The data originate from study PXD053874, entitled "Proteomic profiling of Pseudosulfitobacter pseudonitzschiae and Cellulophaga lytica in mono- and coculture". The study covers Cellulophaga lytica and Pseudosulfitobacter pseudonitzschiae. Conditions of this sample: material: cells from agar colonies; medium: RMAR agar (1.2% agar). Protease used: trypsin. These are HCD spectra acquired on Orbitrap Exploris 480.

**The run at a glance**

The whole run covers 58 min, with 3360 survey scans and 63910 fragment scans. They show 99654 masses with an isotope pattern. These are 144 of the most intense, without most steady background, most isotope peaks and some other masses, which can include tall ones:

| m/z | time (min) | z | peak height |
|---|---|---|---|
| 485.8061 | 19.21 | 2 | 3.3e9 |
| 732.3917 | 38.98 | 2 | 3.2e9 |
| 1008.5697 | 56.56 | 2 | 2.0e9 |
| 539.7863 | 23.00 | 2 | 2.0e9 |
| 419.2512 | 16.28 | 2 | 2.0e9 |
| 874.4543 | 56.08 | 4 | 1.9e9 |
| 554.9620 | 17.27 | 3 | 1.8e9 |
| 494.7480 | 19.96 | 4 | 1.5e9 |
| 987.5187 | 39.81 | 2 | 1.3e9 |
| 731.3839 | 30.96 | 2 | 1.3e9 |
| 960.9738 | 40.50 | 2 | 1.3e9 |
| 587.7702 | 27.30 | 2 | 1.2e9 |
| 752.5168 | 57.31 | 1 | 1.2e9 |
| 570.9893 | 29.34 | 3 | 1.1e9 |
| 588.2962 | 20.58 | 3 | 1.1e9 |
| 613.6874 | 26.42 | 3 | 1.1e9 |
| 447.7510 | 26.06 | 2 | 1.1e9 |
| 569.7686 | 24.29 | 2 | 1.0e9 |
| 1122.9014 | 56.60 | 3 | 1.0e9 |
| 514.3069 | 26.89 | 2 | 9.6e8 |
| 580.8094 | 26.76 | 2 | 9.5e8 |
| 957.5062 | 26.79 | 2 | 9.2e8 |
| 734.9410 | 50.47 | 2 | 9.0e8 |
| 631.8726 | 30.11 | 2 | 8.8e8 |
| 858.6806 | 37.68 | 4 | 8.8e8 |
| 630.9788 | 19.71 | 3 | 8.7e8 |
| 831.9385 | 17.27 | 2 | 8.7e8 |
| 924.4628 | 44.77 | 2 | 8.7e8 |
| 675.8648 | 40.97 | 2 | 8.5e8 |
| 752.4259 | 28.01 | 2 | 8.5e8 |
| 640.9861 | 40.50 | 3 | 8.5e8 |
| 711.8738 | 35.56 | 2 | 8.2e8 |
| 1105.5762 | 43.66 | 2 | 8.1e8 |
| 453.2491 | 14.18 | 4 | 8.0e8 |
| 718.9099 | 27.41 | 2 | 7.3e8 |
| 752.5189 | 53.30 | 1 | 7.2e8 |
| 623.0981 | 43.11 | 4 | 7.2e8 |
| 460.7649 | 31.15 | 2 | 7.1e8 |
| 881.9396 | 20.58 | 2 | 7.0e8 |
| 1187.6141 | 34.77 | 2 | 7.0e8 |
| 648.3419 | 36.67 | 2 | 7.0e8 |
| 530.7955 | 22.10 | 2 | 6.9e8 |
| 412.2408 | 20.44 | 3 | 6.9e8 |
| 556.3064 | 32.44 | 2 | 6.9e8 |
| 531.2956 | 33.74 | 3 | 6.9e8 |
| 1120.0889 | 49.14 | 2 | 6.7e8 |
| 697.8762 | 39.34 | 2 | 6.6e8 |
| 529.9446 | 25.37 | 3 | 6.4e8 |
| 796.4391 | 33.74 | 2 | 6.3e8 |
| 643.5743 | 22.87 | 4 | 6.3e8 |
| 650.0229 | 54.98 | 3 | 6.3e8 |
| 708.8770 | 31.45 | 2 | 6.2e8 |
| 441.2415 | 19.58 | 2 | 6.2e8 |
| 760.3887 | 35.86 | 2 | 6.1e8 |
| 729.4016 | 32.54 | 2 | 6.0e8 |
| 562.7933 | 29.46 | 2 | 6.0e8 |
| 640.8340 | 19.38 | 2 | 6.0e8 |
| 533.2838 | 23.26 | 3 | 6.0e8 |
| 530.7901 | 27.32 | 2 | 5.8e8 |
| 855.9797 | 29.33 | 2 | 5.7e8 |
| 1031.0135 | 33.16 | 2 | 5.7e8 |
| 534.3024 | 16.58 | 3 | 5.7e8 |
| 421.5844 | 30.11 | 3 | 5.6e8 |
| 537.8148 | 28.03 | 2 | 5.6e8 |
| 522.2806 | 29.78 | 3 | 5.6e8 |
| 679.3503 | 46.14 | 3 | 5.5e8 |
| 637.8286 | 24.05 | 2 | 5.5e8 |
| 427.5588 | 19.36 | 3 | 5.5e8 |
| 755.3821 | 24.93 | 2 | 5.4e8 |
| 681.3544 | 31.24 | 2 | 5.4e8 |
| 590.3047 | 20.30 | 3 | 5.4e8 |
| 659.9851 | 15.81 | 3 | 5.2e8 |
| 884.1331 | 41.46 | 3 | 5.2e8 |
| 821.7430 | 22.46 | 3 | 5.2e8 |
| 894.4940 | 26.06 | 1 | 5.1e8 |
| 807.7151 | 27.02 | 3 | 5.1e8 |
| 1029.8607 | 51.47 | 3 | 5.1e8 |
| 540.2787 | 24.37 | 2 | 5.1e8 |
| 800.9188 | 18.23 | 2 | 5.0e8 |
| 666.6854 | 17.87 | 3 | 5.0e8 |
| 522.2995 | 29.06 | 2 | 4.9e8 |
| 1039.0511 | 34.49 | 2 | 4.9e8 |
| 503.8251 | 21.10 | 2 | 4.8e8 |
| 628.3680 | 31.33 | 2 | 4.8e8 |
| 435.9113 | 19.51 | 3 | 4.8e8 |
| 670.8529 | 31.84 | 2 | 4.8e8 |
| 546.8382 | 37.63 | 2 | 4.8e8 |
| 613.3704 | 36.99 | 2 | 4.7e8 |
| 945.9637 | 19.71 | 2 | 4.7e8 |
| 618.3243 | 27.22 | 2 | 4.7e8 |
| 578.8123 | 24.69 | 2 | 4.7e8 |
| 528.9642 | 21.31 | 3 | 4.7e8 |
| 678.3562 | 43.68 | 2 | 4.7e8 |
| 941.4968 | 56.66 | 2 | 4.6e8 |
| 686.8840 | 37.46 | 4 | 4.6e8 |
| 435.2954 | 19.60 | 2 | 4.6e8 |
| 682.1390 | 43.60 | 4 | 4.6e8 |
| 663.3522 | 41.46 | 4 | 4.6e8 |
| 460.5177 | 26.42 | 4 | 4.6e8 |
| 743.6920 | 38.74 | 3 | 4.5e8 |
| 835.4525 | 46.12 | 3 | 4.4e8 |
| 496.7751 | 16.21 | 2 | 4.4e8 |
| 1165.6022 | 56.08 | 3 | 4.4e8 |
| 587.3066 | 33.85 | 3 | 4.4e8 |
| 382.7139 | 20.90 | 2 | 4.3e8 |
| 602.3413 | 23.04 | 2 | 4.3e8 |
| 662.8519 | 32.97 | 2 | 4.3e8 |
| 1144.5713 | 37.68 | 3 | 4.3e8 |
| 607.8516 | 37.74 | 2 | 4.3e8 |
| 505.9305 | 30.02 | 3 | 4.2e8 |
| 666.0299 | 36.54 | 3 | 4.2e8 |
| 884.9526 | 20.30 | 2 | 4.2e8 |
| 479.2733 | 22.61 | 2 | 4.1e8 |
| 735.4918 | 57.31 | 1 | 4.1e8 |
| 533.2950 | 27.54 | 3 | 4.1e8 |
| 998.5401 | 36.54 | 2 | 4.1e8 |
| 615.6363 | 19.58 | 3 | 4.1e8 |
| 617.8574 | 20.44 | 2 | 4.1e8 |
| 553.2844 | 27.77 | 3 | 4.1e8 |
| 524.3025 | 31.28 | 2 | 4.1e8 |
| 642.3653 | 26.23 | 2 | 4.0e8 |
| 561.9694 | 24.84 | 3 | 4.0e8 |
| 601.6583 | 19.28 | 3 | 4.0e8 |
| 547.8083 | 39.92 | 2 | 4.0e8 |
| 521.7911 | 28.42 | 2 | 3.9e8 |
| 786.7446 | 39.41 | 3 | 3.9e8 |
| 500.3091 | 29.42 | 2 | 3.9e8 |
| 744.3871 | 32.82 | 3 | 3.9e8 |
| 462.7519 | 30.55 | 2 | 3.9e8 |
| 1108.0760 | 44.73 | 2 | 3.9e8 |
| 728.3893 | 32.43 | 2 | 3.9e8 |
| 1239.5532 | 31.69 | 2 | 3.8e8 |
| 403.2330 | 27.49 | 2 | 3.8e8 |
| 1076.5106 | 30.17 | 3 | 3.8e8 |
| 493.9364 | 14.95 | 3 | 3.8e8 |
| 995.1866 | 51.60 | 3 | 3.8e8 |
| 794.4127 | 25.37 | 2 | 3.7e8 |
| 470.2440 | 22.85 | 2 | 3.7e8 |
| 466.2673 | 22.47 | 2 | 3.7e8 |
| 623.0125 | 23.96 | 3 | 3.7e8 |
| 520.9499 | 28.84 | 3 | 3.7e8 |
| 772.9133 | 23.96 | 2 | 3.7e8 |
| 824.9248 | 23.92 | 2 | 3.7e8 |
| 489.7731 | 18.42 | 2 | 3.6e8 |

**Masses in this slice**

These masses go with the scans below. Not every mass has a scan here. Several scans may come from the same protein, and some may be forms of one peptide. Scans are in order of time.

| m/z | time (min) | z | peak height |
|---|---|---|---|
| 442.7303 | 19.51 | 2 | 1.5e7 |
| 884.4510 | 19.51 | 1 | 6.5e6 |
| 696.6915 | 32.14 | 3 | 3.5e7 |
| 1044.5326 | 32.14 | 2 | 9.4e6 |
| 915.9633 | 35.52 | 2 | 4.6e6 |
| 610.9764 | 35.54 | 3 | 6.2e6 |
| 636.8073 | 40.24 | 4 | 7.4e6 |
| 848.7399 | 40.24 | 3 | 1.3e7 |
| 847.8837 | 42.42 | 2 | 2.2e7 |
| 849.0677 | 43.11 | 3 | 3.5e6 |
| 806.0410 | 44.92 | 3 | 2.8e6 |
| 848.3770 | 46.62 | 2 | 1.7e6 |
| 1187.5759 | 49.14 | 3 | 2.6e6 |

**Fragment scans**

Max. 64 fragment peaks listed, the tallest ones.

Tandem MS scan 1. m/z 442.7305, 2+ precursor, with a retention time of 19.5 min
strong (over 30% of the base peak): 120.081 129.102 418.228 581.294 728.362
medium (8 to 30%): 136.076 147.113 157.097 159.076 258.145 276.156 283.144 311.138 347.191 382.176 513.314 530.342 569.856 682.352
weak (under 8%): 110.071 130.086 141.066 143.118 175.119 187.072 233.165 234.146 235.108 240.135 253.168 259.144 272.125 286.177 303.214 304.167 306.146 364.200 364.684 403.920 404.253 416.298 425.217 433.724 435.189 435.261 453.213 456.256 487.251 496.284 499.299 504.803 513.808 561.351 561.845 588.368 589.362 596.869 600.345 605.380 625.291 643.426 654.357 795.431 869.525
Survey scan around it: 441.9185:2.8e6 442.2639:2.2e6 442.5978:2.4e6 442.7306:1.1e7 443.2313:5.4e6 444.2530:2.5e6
Peak annotations:
147.113 → y(1)
276.156 → y(2)
347.191 → y(3)
418.228 → y(4)
581.294 → y(5)
728.362 → y(6)
364.684 → y(6)²⁺
157.097 → b(2)
304.167 → b(3)
130.086 → y(1)-NH3
258.145 → y(2)-H2O
129.102 → a(2)
433.724 → p-H2O²⁺
235.108 → internal YA
272.125 → internal AAE
283.144 → internal FY-CO
306.146 → internal YAA
311.138 → internal FY
382.176 → internal FYA
435.189 → internal YAAE
453.213 → internal FYAA
120.081 → imm(F)
136.076 → imm(Y)
Match: GVFYAAEK
Confidence in the match: very high
Source protein: Dipeptidyl carboxypeptidase (Celly_2846, F0RBL3)

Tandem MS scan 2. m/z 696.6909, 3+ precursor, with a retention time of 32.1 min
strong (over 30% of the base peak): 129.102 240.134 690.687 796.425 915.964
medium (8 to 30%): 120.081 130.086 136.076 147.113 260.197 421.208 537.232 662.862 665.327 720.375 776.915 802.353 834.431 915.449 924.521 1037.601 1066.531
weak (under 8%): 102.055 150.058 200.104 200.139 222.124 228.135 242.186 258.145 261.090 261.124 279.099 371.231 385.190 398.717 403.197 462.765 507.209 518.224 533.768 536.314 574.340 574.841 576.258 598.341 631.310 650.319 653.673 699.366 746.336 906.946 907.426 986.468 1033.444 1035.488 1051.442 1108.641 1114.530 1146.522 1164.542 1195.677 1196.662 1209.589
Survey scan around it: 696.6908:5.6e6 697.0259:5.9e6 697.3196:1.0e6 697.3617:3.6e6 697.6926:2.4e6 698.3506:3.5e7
Peak annotations:
147.113 → y(1)
260.197 → y(2)
536.314 → y(4)
699.366 → y(5)
796.425 → y(6)
398.717 → y(6)²⁺
924.521 → y(7)
462.765 → y(7)²⁺
1037.601 → y(8)
1108.641 → y(9)
1195.677 → y(10)
598.341 → y(10)²⁺
662.862 → y(11)²⁺
720.375 → y(12)²⁺
776.915 → y(13)²⁺
834.431 → y(14)²⁺
915.964 → y(15)²⁺
653.673 → y(16)³⁺
258.145 → b(2)
421.208 → b(3)
1164.542 → b(10)
129.102 → y(1)-H2O
130.086 → y(1)-NH3
242.186 → y(2)-H2O
371.231 → y(3)-H2O
240.134 → b(2)-H2O
403.197 → b(3)-H2O
518.224 → b(4)-H2O
631.310 → b(5)-H2O
746.336 → b(6)-H2O
1033.444 → b(9)-H2O
1146.522 → b(10)-H2O
102.055 → a(1)
690.687 → p-H2O³⁺
261.124 → internal PY
279.099 → internal YD
507.209 → internal YDLD
537.232 → internal PYFE
650.319 → internal PYFEI
120.081 → imm(F)
136.076 → imm(Y)
Match: EKYDLDESAIKPYFEIK
Confidence in the match: very high
Source protein: Dipeptidyl carboxypeptidase (Celly_2846, F0RBL3)

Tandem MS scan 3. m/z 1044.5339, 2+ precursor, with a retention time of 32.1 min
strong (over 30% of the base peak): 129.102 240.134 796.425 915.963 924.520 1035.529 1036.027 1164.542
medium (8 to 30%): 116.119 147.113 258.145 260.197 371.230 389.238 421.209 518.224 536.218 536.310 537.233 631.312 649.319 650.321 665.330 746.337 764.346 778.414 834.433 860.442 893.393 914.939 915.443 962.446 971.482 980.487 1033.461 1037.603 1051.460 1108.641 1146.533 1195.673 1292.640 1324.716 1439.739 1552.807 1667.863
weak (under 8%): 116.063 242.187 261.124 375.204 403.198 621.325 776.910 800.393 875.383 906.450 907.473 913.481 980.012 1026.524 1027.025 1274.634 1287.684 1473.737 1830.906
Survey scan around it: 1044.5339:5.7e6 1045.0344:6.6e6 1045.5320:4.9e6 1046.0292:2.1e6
Same neutral mass as scan 2, at another charge and at about the same time. Recurring here: that scan's y(6), y(7), y(8), y(9), y(10), y(13)²⁺, y(14)²⁺ and y(15)²⁺.
Peak annotations:
147.113 → y(1)
260.197 → y(2)
389.238 → y(3)
536.310 → y(4)
796.425 → y(6)
924.520 → y(7)
1037.603 → y(8)
1108.641 → y(9)
1195.673 → y(10)
1324.716 → y(11)
1439.739 → y(12)
776.910 → y(13)²⁺
1667.863 → y(14)
834.433 → y(14)²⁺
1830.906 → y(15)
915.963 → y(15)²⁺
980.012 → y(16)²⁺
258.145 → b(2)
421.209 → b(3)
649.319 → b(5)
764.346 → b(6)
893.393 → b(7)
1051.460 → b(9)
1164.542 → b(10)
1292.640 → b(11)
914.939 → b(15)²⁺
971.482 → b(16)²⁺
129.102 → y(1)-H2O
242.187 → y(2)-H2O
371.230 → y(3)-H2O
778.414 → y(6)-H2O
240.134 → b(2)-H2O
403.198 → b(3)-H2O
518.224 → b(4)-H2O
631.312 → b(5)-H2O
746.337 → b(6)-H2O
875.383 → b(7)-H2O
1146.533 → b(10)-H2O
1274.634 → b(11)-H2O
621.325 → a(5)
1035.529 → p-H2O²⁺
1036.027 → p-NH3²⁺
261.124 → internal PY
537.233 → internal PYFE
650.321 → internal PYFEI
915.443 → b(15)²⁺ isotope
Match: EKYDLDESAIKPYFEIK
Confidence in the match: very high
Source protein: Dipeptidyl carboxypeptidase (Celly_2846, F0RBL3)
Probably co-isolated: NFLKIDAGGSILPASEETVK, 2+, precursor 1045.07. Ions: b(3) 375.204, y(8) 860.442, y(13) 1287.684, y(15) 1473.737

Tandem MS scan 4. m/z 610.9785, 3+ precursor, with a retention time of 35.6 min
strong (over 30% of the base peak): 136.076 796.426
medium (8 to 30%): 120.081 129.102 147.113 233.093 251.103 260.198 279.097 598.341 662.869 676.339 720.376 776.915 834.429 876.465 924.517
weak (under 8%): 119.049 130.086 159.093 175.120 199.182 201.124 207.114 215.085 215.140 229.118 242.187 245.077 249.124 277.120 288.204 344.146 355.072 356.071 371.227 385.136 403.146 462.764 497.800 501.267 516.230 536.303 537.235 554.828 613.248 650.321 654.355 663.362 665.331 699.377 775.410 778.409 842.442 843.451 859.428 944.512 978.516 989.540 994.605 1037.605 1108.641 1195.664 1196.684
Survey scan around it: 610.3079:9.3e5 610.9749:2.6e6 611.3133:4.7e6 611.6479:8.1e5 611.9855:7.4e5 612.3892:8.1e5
Relative to scan 2, the neutral mass is about 257.14 Da lighter. Recurring here: scan 2's y(8), y(9), y(10), y(10)²⁺, y(11)²⁺, y(12)²⁺, y(13)²⁺ and y(14)²⁺.
Peak annotations:
147.113 → y(1)
260.198 → y(2)
536.303 → y(4)
699.377 → y(5)
796.426 → y(6)
924.517 → y(7)
462.764 → y(7)²⁺
1037.605 → y(8)
1108.641 → y(9)
554.828 → y(9)²⁺
1195.664 → y(10)
598.341 → y(10)²⁺
662.869 → y(11)²⁺
720.376 → y(12)²⁺
776.915 → y(13)²⁺
834.429 → y(14)²⁺
279.097 → b(2)
129.102 → y(1)-H2O
130.086 → y(1)-NH3
242.187 → y(2)-H2O
371.227 → y(3)-H2O
778.409 → y(6)-H2O
654.355 → y(11)-NH3²⁺
251.103 → a(2)
201.124 → internal DL-CO
229.118 → internal DL
245.077 → internal DE
249.124 → internal FE-CO
277.120 → internal FE
344.146 → internal DLD
403.146 → internal DESA
537.235 → internal PYFE
650.321 → internal PYFEI
120.081 → imm(F)
136.076 → imm(Y)
Match: YDLDESAIKPYFEIK
Confidence in the match: very high
Source protein: Dipeptidyl carboxypeptidase (Celly_2846, F0RBL3)

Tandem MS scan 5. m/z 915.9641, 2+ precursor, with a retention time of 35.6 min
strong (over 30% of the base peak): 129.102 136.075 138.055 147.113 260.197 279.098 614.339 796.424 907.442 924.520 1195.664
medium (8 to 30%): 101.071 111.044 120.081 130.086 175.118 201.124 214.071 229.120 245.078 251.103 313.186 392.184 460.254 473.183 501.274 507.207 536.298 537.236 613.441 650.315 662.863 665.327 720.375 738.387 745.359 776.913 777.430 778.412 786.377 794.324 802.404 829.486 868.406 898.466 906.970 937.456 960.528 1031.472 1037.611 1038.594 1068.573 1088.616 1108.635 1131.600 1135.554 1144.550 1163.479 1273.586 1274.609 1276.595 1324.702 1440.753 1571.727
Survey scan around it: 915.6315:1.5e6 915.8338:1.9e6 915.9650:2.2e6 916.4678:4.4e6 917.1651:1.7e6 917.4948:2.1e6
Same neutral mass as scan 4, at another charge and at about the same time. Recurring here: scan 4's y(6), y(7), y(8), y(9), y(10), y(11)²⁺, y(12)²⁺ and y(13)²⁺.
Peak annotations:
147.113 → y(1)
260.197 → y(2)
536.298 → y(4)
796.424 → y(6)
924.520 → y(7)
1037.611 → y(8)
1108.635 → y(9)
1195.664 → y(10)
1324.702 → y(11)
662.863 → y(11)²⁺
720.375 → y(12)²⁺
776.913 → y(13)²⁺
279.098 → b(2)
392.184 → b(3)
507.207 → b(4)
794.324 → b(7)
1571.727 → b(13)
786.377 → b(13)²⁺
129.102 → y(1)-H2O
130.086 → y(1)-NH3
778.412 → y(6)-H2O
251.103 → a(2)
906.970 → p-H2O²⁺
907.442 → p-NH3²⁺
201.124 → internal DL-CO
229.120 → internal DL
245.078 → internal DE
537.236 → internal PYFE
650.315 → internal PYFEI
120.081 → imm(F)
136.075 → imm(Y)
Match: YDLDESAIKPYFEIK
Confidence in the match: very high
Source protein: Dipeptidyl carboxypeptidase (Celly_2846, F0RBL3)
Probably co-isolated: IAQFISKTNAGIEVEIYNDYTVEK, 3+, precursor 915.81. Ions: b(3) 313.186, b(4) 460.254, y(7) 868.406, y(8) 1031.472, y(9) 1144.550

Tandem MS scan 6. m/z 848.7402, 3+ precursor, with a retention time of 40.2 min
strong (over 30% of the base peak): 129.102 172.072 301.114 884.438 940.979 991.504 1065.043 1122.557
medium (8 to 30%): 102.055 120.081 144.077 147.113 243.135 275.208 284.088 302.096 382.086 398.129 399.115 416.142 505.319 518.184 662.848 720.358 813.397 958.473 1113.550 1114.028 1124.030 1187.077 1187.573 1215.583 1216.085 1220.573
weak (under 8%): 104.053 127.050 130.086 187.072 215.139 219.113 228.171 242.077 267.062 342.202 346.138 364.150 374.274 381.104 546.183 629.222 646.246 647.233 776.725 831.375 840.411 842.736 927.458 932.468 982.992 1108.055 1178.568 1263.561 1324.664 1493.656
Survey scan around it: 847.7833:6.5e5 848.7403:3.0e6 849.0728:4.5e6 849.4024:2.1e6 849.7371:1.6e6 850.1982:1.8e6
Peak annotations:
147.113 → y(1)
275.208 → y(2)
374.274 → y(3)
505.319 → y(4)
662.848 → y(10)²⁺
720.358 → y(11)²⁺
813.397 → y(12)²⁺
884.438 → y(14)²⁺
940.979 → y(15)²⁺
991.504 → y(16)²⁺
1065.043 → y(17)²⁺
1122.557 → y(18)²⁺
1187.077 → y(19)²⁺
1215.583 → y(20)²⁺
172.072 → b(2)
301.114 → b(3)
416.142 → b(4)
129.102 → y(1)-H2O
130.086 → y(1)-NH3
840.411 → y(13)-NH3²⁺
932.468 → y(15)-NH3²⁺
982.992 → y(16)-NH3²⁺
1113.550 → y(18)-H2O²⁺
1114.028 → y(18)-NH3²⁺
1178.568 → y(19)-NH3²⁺
284.088 → b(3)-NH3
398.129 → b(4)-H2O
399.115 → b(4)-NH3
546.183 → b(5)-NH3
646.246 → b(6)-H2O
647.233 → b(6)-NH3
144.077 → a(2)
842.736 → p-H2O³⁺
187.072 → internal GE
215.139 → internal TL
228.171 → internal VK
346.138 → internal DFT-H2O
364.150 → internal DFT
102.055 → imm(E)
104.053 → imm(M)
120.081 → imm(F)
1187.573 → y(19)²⁺ isotope
1216.085 → y(20)²⁺ isotope
Match: NGEDFTLAAWDWNRYAEMVKK
Confidence in the match: very high
Source protein: Dipeptidyl carboxypeptidase (Celly_2846, F0RBL3)

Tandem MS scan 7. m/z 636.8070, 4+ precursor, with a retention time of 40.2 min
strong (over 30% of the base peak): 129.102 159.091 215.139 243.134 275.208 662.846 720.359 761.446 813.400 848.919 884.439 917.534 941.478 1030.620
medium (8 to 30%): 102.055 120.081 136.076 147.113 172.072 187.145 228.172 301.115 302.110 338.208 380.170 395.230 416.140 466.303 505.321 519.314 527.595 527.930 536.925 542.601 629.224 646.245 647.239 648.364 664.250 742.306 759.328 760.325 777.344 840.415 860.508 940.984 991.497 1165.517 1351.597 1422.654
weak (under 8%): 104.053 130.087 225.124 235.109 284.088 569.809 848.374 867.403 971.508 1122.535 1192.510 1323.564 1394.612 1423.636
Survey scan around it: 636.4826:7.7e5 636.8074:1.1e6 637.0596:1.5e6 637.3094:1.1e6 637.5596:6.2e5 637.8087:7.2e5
Same neutral mass as scan 6, at another charge and at about the same time. The peaks in common include that scan's y(4), y(10)²⁺, y(11)²⁺, y(12)²⁺, y(14)²⁺, y(15)²⁺, y(16)²⁺ and y(18)²⁺.
Peak annotations:
147.113 → y(1)
275.208 → y(2)
505.321 → y(4)
569.809 → y(9)²⁺
662.846 → y(10)²⁺
720.359 → y(11)²⁺
813.400 → y(12)²⁺
542.601 → y(12)³⁺
848.919 → y(13)²⁺
884.439 → y(14)²⁺
940.984 → y(15)²⁺
991.497 → y(16)²⁺
1122.535 → y(18)²⁺
172.072 → b(2)
301.115 → b(3)
416.140 → b(4)
664.250 → b(6)
777.344 → b(7)
848.374 → b(8)
129.102 → y(1)-H2O
130.087 → y(1)-NH3
840.415 → y(13)-NH3²⁺
284.088 → b(3)-NH3
646.245 → b(6)-H2O
647.239 → b(6)-NH3
759.328 → b(7)-H2O
760.325 → b(7)-NH3
187.145 → internal TL-CO
215.139 → internal TL
228.172 → internal VK
235.109 → internal YA
102.055 → imm(E)
104.053 → imm(M)
120.081 → imm(F)
136.076 → imm(Y)
159.091 → imm(W)
941.478 → y(15)²⁺ isotope
Match: NGEDFTLAAWDWNRYAEMVKK
Confidence in the match: very high
Source protein: Dipeptidyl carboxypeptidase (Celly_2846, F0RBL3)

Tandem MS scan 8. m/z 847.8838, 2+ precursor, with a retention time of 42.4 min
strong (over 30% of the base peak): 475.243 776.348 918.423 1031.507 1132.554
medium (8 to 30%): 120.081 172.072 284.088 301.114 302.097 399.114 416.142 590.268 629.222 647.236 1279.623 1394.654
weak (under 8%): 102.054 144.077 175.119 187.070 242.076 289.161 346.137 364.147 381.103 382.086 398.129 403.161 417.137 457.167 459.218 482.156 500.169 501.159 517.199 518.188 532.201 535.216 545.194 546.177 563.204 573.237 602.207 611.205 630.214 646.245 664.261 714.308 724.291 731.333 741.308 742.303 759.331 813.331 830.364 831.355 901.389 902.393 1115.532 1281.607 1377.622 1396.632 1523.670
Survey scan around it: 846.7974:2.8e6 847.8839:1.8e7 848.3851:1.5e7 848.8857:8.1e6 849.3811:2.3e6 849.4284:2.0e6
Relative to scan 6, this peptide measures about 849.45 Da lighter. The peaks in common include that scan's b(2), b(3) and b(4).
Peak annotations:
175.119 → y(1)
289.161 → y(2)
475.243 → y(3)
590.268 → y(4)
776.348 → y(5)
918.423 → y(7)
1031.507 → y(8)
1132.554 → y(9)
1279.623 → y(10)
1394.654 → y(11)
172.072 → b(2)
301.114 → b(3)
416.142 → b(4)
563.204 → b(5)
664.261 → b(6)
573.237 → y(4)-NH3
1115.532 → y(9)-NH3
1377.622 → y(11)-NH3
284.088 → b(3)-NH3
398.129 → b(4)-H2O
399.114 → b(4)-NH3
545.194 → b(5)-H2O
646.245 → b(6)-H2O
647.236 → b(6)-NH3
759.331 → b(7)-H2O
830.364 → b(8)-H2O
831.355 → b(8)-NH3
902.393 → b(9)-NH3
144.077 → a(2)
535.216 → a(5)
187.070 → internal GE
302.097 → internal GED
346.137 → internal DFT-H2O
364.147 → internal DFT
102.054 → imm(E)
120.081 → imm(F)
Match: NGEDFTLAAWDWNR
Confidence in the match: very high
Source protein: Dipeptidyl carboxypeptidase (Celly_2846, F0RBL3)

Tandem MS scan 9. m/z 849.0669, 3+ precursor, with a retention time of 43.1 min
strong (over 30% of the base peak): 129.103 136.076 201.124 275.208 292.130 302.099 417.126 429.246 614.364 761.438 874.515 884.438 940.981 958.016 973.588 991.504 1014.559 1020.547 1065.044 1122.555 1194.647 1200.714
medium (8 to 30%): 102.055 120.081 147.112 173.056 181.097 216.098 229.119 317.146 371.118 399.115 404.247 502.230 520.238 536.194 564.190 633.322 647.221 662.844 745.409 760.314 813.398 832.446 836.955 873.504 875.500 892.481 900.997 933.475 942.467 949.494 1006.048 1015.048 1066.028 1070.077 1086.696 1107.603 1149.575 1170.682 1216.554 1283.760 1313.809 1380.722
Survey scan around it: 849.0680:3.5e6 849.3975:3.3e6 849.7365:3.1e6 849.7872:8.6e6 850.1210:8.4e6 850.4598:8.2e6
Compared with scan 7, the neutral mass is about 0.98 Da heavier. Recurring here: scan 7's y(1), y(2), y(10)²⁺, y(12)²⁺, y(14)²⁺, y(15)²⁺, y(16)²⁺ and y(18)²⁺. Moved by the same mass: scan 7's b(2) to 173.056, b(3) to 302.099, b(4) to 417.126.
Peak annotations:
147.112 → y(1)
275.208 → y(2)
662.844 → y(10)²⁺
813.398 → y(12)²⁺
884.438 → y(14)²⁺
940.981 → y(15)²⁺
991.504 → y(16)²⁺
1065.044 → y(17)²⁺
1122.555 → y(18)²⁺
173.056 → b(2)
302.099 → b(3)
417.126 → b(4)
564.190 → b(5)
129.103 → y(1)-H2O
399.115 → b(4)-H2O
760.314 → b(7)-H2O
102.055 → imm(E)
120.081 → imm(F)
136.076 → imm(Y)
Match: N(+0.98)GEDFTLAAWDWNRYAEMVKK
Confidence in the match: very high
Source protein: Dipeptidyl carboxypeptidase (Celly_2846, F0RBL3)

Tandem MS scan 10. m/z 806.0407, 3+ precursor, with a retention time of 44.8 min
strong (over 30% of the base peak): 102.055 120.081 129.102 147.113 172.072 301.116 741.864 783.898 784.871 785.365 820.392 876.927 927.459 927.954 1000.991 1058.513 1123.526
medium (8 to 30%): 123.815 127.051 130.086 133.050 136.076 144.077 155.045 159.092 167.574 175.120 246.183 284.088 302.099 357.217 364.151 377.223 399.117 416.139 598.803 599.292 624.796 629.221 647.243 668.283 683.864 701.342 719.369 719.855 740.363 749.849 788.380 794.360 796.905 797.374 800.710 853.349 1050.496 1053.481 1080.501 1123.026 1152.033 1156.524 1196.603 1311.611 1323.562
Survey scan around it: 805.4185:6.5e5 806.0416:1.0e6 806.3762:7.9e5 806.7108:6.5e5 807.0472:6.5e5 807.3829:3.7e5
Relative to scan 6, the neutral mass is about 128.10 Da lighter. The peaks in common include that scan's b(2), b(3), b(4) and y(1). Moved by the same mass, divided by the ion's charge: that scan's y(3) to 246.183 (y(2) here), y(4) to 377.223 (y(3) here), y(10)²⁺ to 598.803 (y(9)²⁺ here), y(14)²⁺ to 820.392 (y(13)²⁺ here), y(15)²⁺ to 876.927 (y(14)²⁺ here).
Peak annotations:
147.113 → y(1)
246.183 → y(2)
377.223 → y(3)
740.363 → y(6)
1196.603 → y(9)
598.803 → y(9)²⁺
1311.611 → y(10)
784.871 → y(12)²⁺
820.392 → y(13)²⁺
876.927 → y(14)²⁺
927.459 → y(15)²⁺
1000.991 → y(16)²⁺
1058.513 → y(17)²⁺
1123.026 → y(18)²⁺
172.072 → b(2)
301.116 → b(3)
416.139 → b(4)
129.102 → y(1)-H2O
130.086 → y(1)-NH3
155.045 → b(2)-NH3
284.088 → b(3)-NH3
399.117 → b(4)-NH3
647.243 → b(6)-NH3
144.077 → a(2)
302.099 → internal GED
357.217 → internal TLAA
364.151 → internal DFT
102.055 → imm(E)
120.081 → imm(F)
136.076 → imm(Y)
159.092 → imm(W)
927.954 → y(15)²⁺ isotope
1123.526 → y(18)²⁺ isotope
Match: NGEDFTLAAWDWNRYAEMVK
Confidence in the match: very high
Source protein: Dipeptidyl carboxypeptidase (Celly_2846, F0RBL3)

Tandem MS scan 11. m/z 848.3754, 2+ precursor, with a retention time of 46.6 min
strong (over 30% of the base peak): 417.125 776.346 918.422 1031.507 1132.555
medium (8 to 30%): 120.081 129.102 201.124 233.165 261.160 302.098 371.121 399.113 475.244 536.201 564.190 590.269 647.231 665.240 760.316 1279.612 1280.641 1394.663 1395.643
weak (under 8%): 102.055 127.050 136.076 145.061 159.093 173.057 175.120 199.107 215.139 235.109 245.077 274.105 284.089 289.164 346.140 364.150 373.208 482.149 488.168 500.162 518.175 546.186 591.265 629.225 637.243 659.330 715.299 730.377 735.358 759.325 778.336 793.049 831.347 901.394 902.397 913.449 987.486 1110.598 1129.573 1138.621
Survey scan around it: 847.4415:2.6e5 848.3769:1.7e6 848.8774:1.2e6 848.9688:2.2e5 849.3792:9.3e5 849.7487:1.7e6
Compared with scan 8, the neutral mass is about 0.98 Da heavier. Shared peaks include scan 8's y(3), y(4), y(5), y(7), y(8), y(9), y(10) and y(11). Shifted by that mass: that scan's b(2) to 173.057, b(3) to 302.098, b(4) to 417.125, b(5) to 564.190, b(6) to 665.240.
Peak annotations:
175.120 → y(1)
289.164 → y(2)
475.244 → y(3)
590.269 → y(4)
776.346 → y(5)
918.422 → y(7)
1031.507 → y(8)
1132.555 → y(9)
1279.612 → y(10)
1394.663 → y(11)
173.057 → b(2)
302.098 → b(3)
417.125 → b(4)
564.190 → b(5)
665.240 → b(6)
778.336 → b(7)
759.325 → y(5)-NH3
901.394 → y(7)-NH3
284.089 → b(3)-H2O
399.113 → b(4)-H2O
546.186 → b(5)-H2O
647.231 → b(6)-H2O
760.316 → b(7)-H2O
831.347 → b(8)-H2O
902.397 → b(9)-H2O
145.061 → a(2)
274.105 → a(3)
536.201 → a(5)
637.243 → a(6)
215.139 → internal TL
245.077 → internal ED
346.140 → internal DFT-H2O
364.150 → internal DFT
102.055 → imm(E)
120.081 → imm(F)
159.093 → imm(W)
Match: N(+0.98)GEDFTLAAWDWNR
Confidence in the match: very high
Source protein: Dipeptidyl carboxypeptidase (Celly_2846, F0RBL3)

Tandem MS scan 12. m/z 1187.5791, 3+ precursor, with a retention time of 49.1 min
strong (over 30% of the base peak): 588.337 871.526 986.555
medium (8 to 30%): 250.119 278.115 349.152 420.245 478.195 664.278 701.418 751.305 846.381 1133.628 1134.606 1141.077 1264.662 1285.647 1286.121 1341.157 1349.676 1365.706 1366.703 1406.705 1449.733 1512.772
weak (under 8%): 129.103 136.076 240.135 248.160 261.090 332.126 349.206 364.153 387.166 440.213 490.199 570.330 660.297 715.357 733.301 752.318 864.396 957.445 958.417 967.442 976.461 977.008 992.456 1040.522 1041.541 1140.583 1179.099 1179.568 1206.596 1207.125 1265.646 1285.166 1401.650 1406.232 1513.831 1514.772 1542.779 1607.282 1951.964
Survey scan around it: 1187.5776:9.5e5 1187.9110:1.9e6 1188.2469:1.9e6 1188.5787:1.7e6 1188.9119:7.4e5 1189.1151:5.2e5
Peak annotations:
248.160 → y(2)
349.206 → y(3)
420.245 → y(4)
588.337 → y(6)
701.418 → y(7)
871.526 → y(9)
986.555 → y(10)
1133.628 → y(11)
1264.662 → y(12)
1365.706 → y(13)
1512.772 → y(14)
1951.964 → y(18)
1140.583 → y(21)²⁺
278.115 → b(2)
349.152 → b(3)
478.195 → b(4)
664.278 → b(5)
751.305 → b(6)
864.396 → b(7)
992.456 → b(8)
129.103 → y(1)-H2O
570.330 → y(6)-H2O
261.090 → b(2)-NH3
332.126 → b(3)-NH3
733.301 → b(6)-H2O
846.381 → b(7)-H2O
250.119 → a(2)
240.135 → internal PAA
364.153 → internal YAE
387.166 → internal AEW
440.213 → internal PENV
136.076 → imm(Y)
1141.077 → y(21)²⁺ isotope
1366.703 → y(13) isotope
Match: NYAEWSLQGTMAEKPENVFTMFN(+0.98)GLIPAATTK
Confidence in the match: very high
Source protein: Dipeptidyl carboxypeptidase (Celly_2846, F0RBL3)

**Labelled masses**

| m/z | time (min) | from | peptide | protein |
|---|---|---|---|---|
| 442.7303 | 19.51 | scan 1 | GVFYAAEK | Dipeptidyl carboxypeptidase (F0RBL3) |
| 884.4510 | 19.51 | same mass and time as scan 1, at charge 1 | GVFYAAEK | Dipeptidyl carboxypeptidase (F0RBL3) |
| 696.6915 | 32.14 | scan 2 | EKYDLDESAIKPYFEIK | Dipeptidyl carboxypeptidase (F0RBL3) |
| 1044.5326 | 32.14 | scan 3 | EKYDLDESAIKPYFEIK | Dipeptidyl carboxypeptidase (F0RBL3) |
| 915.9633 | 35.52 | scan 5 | YDLDESAIKPYFEIK | Dipeptidyl carboxypeptidase (F0RBL3) |
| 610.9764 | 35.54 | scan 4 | YDLDESAIKPYFEIK | Dipeptidyl carboxypeptidase (F0RBL3) |
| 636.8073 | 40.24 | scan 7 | NGEDFTLAAWDWNRYAEMVKK | Dipeptidyl carboxypeptidase (F0RBL3) |
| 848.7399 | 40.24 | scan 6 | NGEDFTLAAWDWNRYAEMVKK | Dipeptidyl carboxypeptidase (F0RBL3) |
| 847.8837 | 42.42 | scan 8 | NGEDFTLAAWDWNR | Dipeptidyl carboxypeptidase (F0RBL3) |
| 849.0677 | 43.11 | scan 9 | N(+0.98)GEDFTLAAWDWNRYAEMVKK | Dipeptidyl carboxypeptidase (F0RBL3) |
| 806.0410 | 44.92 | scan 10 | NGEDFTLAAWDWNRYAEMVK | Dipeptidyl carboxypeptidase (F0RBL3) |
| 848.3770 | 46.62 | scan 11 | N(+0.98)GEDFTLAAWDWNR | Dipeptidyl carboxypeptidase (F0RBL3) |
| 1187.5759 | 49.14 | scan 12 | NYAEWSLQGTMAEKPENVFTMFN(+0.98)GLIPAATTK | Dipeptidyl carboxypeptidase (F0RBL3) |

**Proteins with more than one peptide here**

- Scans 1, 2, 3, 4, 5, 6, 7, 8, 9, 10, 11 and 12: 7 peptides of Dipeptidyl carboxypeptidase (Celly_2846, F0RBL3). These scans cover residues 306-337, 352-389 and 395-402 of its 707 residues.